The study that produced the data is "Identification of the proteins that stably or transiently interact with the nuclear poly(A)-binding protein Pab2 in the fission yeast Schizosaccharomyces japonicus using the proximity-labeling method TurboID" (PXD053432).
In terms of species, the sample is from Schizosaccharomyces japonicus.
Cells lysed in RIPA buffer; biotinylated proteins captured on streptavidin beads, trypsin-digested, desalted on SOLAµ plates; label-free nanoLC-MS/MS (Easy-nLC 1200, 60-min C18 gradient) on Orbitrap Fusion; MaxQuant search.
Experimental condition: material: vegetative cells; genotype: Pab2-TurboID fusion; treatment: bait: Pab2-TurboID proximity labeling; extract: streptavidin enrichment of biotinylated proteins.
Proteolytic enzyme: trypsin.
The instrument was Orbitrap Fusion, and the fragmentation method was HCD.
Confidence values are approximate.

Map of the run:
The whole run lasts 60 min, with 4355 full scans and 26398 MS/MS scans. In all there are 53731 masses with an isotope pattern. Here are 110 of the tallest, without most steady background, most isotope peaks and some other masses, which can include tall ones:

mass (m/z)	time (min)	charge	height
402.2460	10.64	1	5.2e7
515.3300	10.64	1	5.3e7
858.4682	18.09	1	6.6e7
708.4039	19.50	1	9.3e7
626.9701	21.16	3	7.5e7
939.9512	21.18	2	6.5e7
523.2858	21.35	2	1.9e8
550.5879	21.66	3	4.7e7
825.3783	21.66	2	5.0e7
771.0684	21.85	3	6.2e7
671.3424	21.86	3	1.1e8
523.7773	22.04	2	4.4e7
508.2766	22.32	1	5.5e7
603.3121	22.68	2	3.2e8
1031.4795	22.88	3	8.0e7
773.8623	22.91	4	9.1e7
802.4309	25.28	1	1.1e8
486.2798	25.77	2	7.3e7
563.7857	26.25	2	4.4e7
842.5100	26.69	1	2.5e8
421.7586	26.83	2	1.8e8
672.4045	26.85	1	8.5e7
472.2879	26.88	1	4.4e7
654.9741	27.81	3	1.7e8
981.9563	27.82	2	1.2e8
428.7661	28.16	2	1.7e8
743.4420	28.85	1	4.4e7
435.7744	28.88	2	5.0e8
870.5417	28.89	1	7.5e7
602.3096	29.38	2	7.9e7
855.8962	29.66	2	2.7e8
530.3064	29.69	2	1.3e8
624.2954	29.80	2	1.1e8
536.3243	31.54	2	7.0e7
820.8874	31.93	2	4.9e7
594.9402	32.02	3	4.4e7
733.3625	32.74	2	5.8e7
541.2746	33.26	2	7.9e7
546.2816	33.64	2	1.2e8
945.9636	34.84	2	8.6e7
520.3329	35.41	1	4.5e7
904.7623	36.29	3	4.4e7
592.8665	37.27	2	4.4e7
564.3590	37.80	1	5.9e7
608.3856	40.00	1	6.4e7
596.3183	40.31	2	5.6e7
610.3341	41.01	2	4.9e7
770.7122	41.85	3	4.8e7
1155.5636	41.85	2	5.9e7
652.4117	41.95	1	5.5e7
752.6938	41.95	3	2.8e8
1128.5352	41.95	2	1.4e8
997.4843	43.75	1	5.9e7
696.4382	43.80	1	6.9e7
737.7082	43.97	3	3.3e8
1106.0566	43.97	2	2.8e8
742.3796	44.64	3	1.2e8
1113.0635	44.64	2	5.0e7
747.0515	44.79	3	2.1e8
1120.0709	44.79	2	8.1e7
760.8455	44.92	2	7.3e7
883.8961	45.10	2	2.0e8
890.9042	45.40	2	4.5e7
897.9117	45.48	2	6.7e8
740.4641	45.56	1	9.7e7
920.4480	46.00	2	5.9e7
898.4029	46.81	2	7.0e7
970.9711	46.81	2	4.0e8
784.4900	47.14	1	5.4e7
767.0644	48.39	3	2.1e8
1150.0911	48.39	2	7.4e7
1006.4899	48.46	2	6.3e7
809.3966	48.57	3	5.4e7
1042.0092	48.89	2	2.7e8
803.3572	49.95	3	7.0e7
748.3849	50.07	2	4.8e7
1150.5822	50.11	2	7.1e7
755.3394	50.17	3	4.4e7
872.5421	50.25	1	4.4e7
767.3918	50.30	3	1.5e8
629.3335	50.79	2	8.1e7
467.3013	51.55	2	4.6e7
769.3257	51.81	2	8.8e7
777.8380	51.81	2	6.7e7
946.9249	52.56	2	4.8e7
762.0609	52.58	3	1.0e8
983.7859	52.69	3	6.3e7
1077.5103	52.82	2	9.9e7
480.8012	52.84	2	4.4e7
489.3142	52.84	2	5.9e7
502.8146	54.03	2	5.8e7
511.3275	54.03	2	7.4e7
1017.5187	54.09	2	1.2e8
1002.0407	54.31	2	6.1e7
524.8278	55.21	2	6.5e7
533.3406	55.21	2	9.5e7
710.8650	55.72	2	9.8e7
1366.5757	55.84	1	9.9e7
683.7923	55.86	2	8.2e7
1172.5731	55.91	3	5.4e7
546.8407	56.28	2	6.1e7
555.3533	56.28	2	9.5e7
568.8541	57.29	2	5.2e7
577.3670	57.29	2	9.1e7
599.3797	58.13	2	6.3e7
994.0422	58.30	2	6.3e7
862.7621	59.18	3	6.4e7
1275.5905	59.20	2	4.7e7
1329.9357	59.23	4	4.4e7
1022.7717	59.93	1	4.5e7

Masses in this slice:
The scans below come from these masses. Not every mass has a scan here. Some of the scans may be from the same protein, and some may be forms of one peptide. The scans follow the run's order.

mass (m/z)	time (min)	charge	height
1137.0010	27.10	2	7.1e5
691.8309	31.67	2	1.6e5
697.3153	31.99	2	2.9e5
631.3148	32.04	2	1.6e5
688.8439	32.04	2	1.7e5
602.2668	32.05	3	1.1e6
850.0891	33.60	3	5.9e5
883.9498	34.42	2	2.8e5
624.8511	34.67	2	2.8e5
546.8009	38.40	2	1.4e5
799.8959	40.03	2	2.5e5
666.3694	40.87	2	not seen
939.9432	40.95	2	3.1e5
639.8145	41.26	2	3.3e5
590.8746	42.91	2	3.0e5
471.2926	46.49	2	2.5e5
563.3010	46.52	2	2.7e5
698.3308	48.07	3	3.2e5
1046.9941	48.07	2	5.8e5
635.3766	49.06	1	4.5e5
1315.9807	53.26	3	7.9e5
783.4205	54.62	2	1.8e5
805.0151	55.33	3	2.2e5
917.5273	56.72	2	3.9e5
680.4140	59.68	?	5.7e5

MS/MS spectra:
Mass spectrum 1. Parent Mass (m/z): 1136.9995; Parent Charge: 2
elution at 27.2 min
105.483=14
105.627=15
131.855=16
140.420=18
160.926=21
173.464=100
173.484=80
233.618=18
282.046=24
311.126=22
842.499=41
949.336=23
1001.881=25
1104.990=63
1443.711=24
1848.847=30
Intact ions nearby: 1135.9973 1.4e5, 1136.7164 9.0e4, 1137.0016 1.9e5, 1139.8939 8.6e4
Sequence: no confident match

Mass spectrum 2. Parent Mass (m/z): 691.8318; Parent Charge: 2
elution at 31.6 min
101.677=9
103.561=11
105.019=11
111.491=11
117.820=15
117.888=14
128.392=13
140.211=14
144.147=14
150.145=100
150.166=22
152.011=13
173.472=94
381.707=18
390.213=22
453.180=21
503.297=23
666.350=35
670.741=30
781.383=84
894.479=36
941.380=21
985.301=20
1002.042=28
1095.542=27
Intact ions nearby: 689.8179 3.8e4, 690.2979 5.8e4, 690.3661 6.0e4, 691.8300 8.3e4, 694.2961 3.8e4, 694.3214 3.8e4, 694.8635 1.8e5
Sequence: EASSNIDYLTNR
Estimated confidence: 0.99
What each peak is: y3+ = 390.213; y4+ = 503.297; y5+ = 666.350; y6+ = 781.383; y7+ = 894.479; y9+ = 1095.542

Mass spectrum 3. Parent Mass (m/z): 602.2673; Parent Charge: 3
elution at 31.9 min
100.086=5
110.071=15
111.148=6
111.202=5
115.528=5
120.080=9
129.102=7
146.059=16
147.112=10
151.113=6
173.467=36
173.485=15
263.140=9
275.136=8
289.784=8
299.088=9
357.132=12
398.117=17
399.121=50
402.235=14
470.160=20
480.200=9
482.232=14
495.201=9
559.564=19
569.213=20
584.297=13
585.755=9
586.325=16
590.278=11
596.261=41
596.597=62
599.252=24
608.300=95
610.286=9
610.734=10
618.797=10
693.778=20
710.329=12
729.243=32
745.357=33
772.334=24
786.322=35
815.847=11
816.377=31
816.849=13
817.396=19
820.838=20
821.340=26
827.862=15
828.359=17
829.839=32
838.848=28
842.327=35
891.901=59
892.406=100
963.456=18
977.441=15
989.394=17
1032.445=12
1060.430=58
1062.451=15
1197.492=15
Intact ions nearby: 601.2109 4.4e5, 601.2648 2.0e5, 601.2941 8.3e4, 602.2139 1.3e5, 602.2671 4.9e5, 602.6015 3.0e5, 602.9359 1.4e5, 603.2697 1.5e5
Sequence: no confident match

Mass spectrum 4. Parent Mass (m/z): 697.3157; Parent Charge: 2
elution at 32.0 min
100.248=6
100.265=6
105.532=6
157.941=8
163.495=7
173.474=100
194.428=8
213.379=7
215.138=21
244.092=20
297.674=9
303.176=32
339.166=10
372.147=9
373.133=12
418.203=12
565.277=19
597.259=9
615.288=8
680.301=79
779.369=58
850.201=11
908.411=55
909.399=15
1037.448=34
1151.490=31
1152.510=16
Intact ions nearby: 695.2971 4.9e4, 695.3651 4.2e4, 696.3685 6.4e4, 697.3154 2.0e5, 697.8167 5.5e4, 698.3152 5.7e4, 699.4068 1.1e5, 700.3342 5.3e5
Sequence: EINEEVDFDQR
Estimated confidence: 0.99
What each peak is: a2+ = 215.138; int NE = 244.092; y2+ = 303.176; b3-H2O+ = 339.166; int NEE = 373.133; y3+ = 418.203; y4+ = 565.277; b5-H2O+ = 597.259; y5+ = 680.301; y6+ = 779.369; y7+ = 908.411; y8+ = 1037.448; y9+ = 1151.490

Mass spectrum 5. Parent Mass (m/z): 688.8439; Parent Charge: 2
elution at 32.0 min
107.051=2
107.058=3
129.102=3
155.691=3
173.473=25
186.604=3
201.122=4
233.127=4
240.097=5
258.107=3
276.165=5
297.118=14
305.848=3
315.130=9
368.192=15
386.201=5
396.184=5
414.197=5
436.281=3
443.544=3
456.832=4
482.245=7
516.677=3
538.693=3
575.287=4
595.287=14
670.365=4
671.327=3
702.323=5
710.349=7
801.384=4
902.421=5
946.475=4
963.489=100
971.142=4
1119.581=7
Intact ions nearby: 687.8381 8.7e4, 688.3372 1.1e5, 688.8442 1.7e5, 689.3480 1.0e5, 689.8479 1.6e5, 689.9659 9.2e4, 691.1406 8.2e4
Sequence: EQGVPGVYGVDTR
Estimated confidence: 0.90
What each peak is: b2-H2O+ = 240.097; b2+ = 258.107; y2+ = 276.165; b3-H2O+ = 297.118; b3+ = 315.130; a4+ = 386.201; b4-H2O+ = 396.184; b4+ = 414.197; y9++ = 482.245; y6+ = 710.349; y9-NH3+ = 946.475; y9+ = 963.489; y11+ = 1119.581

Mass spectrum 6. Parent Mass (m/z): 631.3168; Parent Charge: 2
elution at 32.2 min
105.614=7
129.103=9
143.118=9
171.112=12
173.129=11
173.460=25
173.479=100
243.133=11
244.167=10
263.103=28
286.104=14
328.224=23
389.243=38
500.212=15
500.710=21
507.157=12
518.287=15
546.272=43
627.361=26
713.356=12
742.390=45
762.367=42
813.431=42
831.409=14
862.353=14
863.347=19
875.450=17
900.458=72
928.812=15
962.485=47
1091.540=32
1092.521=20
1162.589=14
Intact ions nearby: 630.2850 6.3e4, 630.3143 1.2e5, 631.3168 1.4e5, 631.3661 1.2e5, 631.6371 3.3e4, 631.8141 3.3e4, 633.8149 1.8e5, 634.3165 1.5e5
Sequence: VAESIDEELTR
Estimated confidence: 0.99
What each peak is: a2+ = 143.118; b2+ = 171.112; y3+ = 389.243; y4+ = 518.287; y9++ = 546.272; y6+ = 762.367; y7+ = 875.450; y8+ = 962.485; y9+ = 1091.540

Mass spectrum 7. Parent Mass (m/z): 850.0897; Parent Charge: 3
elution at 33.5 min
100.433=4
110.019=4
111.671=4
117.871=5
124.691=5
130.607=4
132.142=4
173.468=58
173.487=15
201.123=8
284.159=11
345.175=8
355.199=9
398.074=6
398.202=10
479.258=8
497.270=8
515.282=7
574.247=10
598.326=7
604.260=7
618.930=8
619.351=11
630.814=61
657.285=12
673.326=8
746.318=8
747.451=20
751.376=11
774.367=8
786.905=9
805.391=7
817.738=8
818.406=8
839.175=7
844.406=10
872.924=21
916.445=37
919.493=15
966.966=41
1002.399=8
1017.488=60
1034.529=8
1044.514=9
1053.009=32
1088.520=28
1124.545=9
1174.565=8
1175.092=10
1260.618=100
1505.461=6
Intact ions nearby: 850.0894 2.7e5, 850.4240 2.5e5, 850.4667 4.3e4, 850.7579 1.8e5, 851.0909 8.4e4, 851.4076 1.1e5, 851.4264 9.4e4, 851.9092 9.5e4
Sequence: VTTAAATTSGDAAAVPEDGDKPFTVR
Estimated confidence: 0.99
What each peak is: b2+ = 201.123; b3-H2O+ = 284.159; int TTAA = 345.175; b4-H2O+ = 355.199; int GDKP = 398.202; b6-H2O+ = 497.270; b6+ = 515.282; b7-H2O+ = 598.326; y5+ = 619.351; y11++ = 630.814; y6+ = 747.451; y14++ = 751.376; y15++ = 786.905; y16++ = 844.406; y17++ = 872.924; y18++ = 916.445; y8+ = 919.493; y19++ = 966.966; y20++ = 1017.488; y9+ = 1034.529; y21-NH3++ = 1044.514; y21++ = 1053.009; y22++ = 1088.520; y24++ = 1174.565; y11+ = 1260.618

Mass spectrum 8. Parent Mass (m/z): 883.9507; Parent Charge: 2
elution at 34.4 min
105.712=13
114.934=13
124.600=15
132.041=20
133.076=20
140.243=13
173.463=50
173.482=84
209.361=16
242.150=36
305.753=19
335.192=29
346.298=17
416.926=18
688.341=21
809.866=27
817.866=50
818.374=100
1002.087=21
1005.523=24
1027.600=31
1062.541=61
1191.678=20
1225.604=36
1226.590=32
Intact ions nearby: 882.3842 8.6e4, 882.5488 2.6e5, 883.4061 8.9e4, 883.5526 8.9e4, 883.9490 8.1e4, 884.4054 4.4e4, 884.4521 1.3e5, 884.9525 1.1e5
Sequence: IQSVNYGSAGNDIITSK
Estimated confidence: 0.90
What each peak is: b2+ = 242.150; y3+ = 335.192; y10+ = 1005.523; y11+ = 1062.541; y12+ = 1225.604

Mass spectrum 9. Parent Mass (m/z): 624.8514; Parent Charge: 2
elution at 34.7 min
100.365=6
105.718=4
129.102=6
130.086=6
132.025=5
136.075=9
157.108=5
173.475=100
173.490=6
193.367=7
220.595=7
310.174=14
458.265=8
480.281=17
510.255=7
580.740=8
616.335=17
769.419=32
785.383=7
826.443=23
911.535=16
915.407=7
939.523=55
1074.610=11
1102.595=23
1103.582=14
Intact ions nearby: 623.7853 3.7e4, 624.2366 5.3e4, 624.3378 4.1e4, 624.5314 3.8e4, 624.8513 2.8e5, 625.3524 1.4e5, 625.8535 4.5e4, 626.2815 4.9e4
Sequence: RLELAADGLYK
Estimated confidence: 0.90
What each peak is: y1-H2O+ = 129.102; y1-NH3+ = 130.086; imm Y = 136.075; y2+ = 310.174; y4+ = 480.281; parent-NH3++ = 616.335; b7+ = 769.419; b8+ = 826.443; a9+ = 911.535; b9+ = 939.523; b10+ = 1102.595

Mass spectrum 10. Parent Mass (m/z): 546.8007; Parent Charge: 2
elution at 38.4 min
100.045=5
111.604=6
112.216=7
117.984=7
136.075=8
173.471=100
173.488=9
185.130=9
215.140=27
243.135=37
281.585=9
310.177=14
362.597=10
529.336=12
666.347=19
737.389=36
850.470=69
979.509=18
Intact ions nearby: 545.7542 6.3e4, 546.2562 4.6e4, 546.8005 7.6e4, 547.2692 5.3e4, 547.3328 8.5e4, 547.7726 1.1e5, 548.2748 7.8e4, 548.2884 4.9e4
Sequence: LELAADGLYK
Estimated confidence: 0.99
What each peak is: imm Y = 136.075; int LA = 185.130; a2+ = 215.140; b2+ = 243.135; y2+ = 310.177; y6+ = 666.347; y7+ = 737.389; y8+ = 850.470; y9+ = 979.509

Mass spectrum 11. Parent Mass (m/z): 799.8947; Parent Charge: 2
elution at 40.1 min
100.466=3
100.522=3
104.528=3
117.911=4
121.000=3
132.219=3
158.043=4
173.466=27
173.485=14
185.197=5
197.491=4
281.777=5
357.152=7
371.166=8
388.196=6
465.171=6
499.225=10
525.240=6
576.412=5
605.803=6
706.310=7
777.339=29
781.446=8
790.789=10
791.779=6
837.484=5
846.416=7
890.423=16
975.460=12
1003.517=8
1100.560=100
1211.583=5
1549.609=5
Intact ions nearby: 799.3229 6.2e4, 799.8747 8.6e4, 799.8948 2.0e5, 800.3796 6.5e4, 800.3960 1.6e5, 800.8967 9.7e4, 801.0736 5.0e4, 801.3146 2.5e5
Sequence: AANNQPLLAEDEWK
Estimated confidence: 0.90
What each peak is: int NNQ = 357.152; b4+ = 371.166; b5+ = 499.225; y10-H2O++ = 605.803; y6+ = 777.339; y7+ = 890.423; y9+ = 1100.560; y10-NH3+ = 1211.583

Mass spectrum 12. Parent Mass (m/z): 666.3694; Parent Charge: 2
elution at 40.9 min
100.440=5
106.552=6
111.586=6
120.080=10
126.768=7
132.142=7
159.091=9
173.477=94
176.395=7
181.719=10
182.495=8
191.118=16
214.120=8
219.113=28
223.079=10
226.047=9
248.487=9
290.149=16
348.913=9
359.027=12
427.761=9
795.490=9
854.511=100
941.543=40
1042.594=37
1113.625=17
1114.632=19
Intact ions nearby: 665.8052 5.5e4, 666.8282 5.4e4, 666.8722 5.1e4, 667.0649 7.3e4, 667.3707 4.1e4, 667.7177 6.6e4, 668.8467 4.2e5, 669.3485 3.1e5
Sequence: AFATSPQVLIER
Estimated confidence: 0.90
What each peak is: imm F = 120.080; a2+ = 191.118; b2+ = 219.113; b3+ = 290.149; y7++ = 427.761; y7+ = 854.511; y8+ = 941.543; y9+ = 1042.594; y10+ = 1113.625; y10+ isotope = 1114.632

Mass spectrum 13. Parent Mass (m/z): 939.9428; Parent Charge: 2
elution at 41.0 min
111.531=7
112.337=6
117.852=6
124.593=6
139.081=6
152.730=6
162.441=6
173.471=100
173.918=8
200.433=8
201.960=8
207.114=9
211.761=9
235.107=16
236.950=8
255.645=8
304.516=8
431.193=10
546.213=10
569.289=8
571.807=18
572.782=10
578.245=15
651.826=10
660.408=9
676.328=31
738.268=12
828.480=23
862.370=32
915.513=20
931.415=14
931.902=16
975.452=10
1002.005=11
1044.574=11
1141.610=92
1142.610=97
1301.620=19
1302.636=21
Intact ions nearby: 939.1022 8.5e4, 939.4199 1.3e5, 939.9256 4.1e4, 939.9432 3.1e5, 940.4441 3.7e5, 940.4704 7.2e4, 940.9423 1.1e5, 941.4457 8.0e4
Sequence: SFVDEC(+57.02)PESPASEAIIK
Estimated confidence: 0.90
What each peak is: a2+ = 207.114; b2+ = 235.107; b4-H2O+ = 431.193; int PASEAI = 569.289; b5+ = 578.245; b6+ = 738.268; y8+ = 828.480; y9+ = 915.513; y11+ = 1141.610; y11+ isotope = 1142.610

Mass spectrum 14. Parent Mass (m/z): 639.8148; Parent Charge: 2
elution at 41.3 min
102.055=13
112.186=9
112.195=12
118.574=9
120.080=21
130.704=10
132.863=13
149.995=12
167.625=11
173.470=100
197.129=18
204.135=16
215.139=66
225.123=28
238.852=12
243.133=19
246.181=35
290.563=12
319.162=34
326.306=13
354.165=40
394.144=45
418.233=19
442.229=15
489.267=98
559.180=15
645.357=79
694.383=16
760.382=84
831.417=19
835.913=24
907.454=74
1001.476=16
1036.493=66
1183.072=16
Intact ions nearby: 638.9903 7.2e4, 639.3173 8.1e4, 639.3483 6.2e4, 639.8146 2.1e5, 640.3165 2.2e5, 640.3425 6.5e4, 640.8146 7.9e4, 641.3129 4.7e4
Sequence: EIEFDGVAVDGK
Estimated confidence: 0.99
What each peak is: a1+ = 102.055; imm F = 120.080; y2+ = 204.135; a2+ = 215.139; b2-H2O+ = 225.123; b2+ = 243.133; y3+ = 319.162; b3-H2O+ = 354.165; y4+ = 418.233; y5+ = 489.267; y7+ = 645.357; y8+ = 760.382; y9+ = 907.454; y10+ = 1036.493

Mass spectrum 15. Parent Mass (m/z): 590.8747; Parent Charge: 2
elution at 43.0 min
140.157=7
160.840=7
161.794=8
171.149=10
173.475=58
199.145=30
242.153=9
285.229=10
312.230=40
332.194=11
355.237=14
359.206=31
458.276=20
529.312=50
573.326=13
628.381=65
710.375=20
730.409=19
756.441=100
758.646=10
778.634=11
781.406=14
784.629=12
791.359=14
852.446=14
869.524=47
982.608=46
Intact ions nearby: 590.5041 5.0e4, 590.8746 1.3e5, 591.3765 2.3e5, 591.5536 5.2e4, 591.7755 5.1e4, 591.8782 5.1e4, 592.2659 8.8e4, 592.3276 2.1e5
Sequence: VVLIQVAVPSR
Estimated confidence: 0.99
What each peak is: a2+ = 171.149; b2+ = 199.145; int IQ = 242.153; b3+ = 312.230; int LIQ = 355.237; y3+ = 359.206; y4+ = 458.276; y5+ = 529.312; y6+ = 628.381; y7+ = 756.441; y8+ = 869.524; y9+ = 982.608

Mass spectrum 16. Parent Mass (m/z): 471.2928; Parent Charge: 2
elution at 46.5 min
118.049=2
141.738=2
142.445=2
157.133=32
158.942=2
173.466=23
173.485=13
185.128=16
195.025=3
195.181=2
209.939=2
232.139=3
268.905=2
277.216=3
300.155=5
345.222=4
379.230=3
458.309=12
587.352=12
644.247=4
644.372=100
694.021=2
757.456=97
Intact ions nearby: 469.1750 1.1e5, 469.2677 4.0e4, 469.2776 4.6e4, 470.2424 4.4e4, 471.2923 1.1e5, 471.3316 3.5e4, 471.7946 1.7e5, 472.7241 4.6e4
Sequence: AIIGELLGR
Estimated confidence: 0.99
What each peak is: a2+ = 157.133; b2+ = 185.128; y2+ = 232.139; int IGE = 300.155; y3+ = 345.222; y7++ = 379.230; y4+ = 458.309; y5+ = 587.352; y6+ = 644.372; y7+ = 757.456

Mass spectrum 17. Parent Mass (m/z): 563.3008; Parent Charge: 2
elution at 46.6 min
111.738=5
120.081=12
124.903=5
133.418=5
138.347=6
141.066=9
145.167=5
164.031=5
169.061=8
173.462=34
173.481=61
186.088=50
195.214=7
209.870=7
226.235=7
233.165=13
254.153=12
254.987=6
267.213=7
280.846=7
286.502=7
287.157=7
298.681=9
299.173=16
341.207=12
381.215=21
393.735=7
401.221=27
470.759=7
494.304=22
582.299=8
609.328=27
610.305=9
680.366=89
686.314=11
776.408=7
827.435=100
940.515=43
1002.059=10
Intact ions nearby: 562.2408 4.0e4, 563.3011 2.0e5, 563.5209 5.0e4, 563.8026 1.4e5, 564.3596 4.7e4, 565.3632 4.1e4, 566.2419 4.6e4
Sequence: ANLFADIYAK
Estimated confidence: 0.99
What each peak is: imm F = 120.081; b2-NH3+ = 169.061; b2+ = 186.088; b3+ = 299.173; y3+ = 381.215; y8++ = 470.759; y4+ = 494.304; y5+ = 609.328; y6+ = 680.366; y7+ = 827.435; y8+ = 940.515

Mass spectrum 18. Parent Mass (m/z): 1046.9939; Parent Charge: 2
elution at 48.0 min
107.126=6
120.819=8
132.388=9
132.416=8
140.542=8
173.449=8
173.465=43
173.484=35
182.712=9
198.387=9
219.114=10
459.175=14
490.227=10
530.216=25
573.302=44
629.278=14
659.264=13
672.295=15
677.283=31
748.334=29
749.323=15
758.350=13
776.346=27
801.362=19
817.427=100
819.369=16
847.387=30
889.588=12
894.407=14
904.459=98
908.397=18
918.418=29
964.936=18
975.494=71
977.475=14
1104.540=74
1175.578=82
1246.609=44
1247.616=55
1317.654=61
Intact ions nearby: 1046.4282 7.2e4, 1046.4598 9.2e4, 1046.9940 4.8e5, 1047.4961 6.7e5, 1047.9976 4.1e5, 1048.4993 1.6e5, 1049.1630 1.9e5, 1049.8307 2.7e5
Sequence: AFVDDEVAAAEASPFPEATR
Estimated confidence: 0.99
What each peak is: b2+ = 219.114; int VDDE = 459.175; y5+ = 573.302; b6-H2O+ = 659.264; b6+ = 677.283; b7+ = 776.346; y7+ = 817.427; b8+ = 847.387; y8+ = 904.459; b9+ = 918.418; y9+ = 975.494; y10+ = 1104.540; y11+ = 1175.578; y12+ = 1246.609; y12+ isotope = 1247.616; y13+ = 1317.654

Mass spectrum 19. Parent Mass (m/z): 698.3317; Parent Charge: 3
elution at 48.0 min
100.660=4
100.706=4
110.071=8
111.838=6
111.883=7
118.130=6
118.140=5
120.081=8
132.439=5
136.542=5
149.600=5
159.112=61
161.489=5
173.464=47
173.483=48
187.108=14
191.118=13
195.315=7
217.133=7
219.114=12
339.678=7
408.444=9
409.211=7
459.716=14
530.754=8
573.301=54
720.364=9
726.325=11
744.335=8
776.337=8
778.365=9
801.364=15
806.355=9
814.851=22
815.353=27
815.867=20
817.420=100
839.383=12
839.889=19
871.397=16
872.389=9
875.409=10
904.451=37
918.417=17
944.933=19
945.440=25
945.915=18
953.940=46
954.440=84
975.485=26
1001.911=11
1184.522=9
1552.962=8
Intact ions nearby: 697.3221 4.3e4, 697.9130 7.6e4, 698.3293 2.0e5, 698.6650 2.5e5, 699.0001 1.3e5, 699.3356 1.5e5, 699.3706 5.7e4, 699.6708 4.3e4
Same neutral mass as scan 18, in a different charge state and at about the same time. Recurring here: that scan's b2+, b7+, b9+, y5+, y7+, y8+ and y9+.
Sequence: AFVDDEVAAAEASPFPEATR
Estimated confidence: 0.90
What each peak is: imm F = 120.081; a2+ = 191.118; b2+ = 219.114; y7++ = 409.211; y5+ = 573.301; y6+ = 720.364; b7+ = 776.337; y7+ = 817.420; y8+ = 904.451; b9+ = 918.417; y9+ = 975.485

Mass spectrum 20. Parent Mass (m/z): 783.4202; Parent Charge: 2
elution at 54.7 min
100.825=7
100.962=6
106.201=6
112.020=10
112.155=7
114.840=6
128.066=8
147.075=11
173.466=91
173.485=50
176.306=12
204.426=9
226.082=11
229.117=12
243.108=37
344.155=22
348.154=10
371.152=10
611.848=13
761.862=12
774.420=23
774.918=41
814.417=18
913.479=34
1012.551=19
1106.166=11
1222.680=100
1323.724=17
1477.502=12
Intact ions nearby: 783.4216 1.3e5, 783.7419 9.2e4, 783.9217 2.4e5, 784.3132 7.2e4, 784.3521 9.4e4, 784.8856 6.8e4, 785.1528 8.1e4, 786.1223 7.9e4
Sequence: NQTPLVVEFVTYR
Estimated confidence: 0.90
What each peak is: b2-NH3+ = 226.082; int VE = 229.117; b2+ = 243.108; b3+ = 344.155; y10++ = 611.848; parent-H2O++ = 774.420; parent-NH3++ = 774.918; y6+ = 814.417; y7+ = 913.479; y8+ = 1012.551; y10+ = 1222.680; y11+ = 1323.724

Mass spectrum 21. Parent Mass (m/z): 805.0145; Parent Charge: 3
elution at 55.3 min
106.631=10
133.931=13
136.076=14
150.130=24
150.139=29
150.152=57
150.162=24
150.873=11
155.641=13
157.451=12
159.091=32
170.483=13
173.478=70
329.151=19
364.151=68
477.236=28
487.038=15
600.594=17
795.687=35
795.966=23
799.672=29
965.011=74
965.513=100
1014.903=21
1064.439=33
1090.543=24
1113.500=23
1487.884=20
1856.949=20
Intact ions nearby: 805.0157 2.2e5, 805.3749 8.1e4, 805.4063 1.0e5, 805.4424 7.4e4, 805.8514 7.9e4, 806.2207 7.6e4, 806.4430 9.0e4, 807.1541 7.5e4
Sequence: not identified

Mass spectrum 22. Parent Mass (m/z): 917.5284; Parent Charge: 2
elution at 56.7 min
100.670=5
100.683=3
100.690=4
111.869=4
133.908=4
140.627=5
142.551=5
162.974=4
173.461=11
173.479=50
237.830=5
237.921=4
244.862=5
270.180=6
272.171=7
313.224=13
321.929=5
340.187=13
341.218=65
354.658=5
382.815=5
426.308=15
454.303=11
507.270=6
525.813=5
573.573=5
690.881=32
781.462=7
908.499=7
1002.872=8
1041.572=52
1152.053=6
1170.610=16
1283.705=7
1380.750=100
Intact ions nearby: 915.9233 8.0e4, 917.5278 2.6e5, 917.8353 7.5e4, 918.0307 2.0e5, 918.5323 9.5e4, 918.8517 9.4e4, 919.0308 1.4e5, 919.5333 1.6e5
Sequence: AIVGIPIEPYPEVAIPR
Estimated confidence: 0.90
What each peak is: int IVG = 270.180; y2+ = 272.171; a4+ = 313.224; int PIE = 340.187; b4+ = 341.218; a5+ = 426.308; b5+ = 454.303; y12++ = 690.881; y7+ = 781.462; y9+ = 1041.572; y10+ = 1170.610; y11+ = 1283.705; y12+ = 1380.750

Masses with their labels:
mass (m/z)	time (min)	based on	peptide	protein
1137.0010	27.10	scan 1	unassigned	-
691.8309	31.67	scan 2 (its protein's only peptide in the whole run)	EASSNIDYLTNR	pck1 (rests on one peptide)
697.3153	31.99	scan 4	EINEEVDFDQR	ura1
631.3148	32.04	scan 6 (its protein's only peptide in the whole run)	VAESIDEELTR	sly1 (rests on one peptide)
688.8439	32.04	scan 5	EQGVPGVYGVDTR	ura1
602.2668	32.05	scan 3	unassigned	-
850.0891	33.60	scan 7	VTTAAATTSGDAAAVPEDGDKPFTVR	pda1
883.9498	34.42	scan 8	IQSVNYGSAGNDIITSK	tps1
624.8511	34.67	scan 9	RLELAADGLYK	pda1
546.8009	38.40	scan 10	LELAADGLYK	pda1
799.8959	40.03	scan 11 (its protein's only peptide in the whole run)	AANNQPLLAEDEWK	tif308 (rests on one peptide)
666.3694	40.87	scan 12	AFATSPQVLIER	ura1
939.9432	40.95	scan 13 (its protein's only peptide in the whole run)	SFVDEC(+57.02)PESPASEAIIK	nbp35 (rests on one peptide)
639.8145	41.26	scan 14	EIEFDGVAVDGK	ura1
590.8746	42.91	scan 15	VVLIQVAVPSR	tps1
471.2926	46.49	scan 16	AIIGELLGR	pda1
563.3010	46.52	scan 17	ANLFADIYAK	pda1
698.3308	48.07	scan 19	AFVDDEVAAAEASPFPEATR	pda1
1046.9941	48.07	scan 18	AFVDDEVAAAEASPFPEATR	pda1
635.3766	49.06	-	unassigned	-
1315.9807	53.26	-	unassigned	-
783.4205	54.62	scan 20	NQTPLVVEFVTYR	pda1
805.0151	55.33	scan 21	unassigned	-
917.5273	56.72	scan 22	AIVGIPIEPYPEVAIPR	ura1
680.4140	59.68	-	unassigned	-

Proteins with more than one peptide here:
- Scans 4, 5, 12, 14 and 22: 5 peptides of Pyrimidine-specific carbamoyl phosphate synthase-aspartate carbamoyl transferase (ura1, B6JX37). These scans cover residues 166-178, 657-668, 1212-1223, 1319-1335 and 2195-2205 of its 2231 residues.
- Scans 7, 9, 10, 16, 17, 18, 19 and 20: 7 peptides of Pyruvate dehydrogenase E1 component subunit alpha (pda1, B6JZG7). These scans cover residues 30-55, 92-102, 152-160, 295-307 and 363-392 of its 406 residues.
- Scans 8 and 15: 2 peptides of Trehalose-6-phosphate synthase (tps1, B6JY72). These scans cover residues 326-336 and 488-504 of its 516 residues.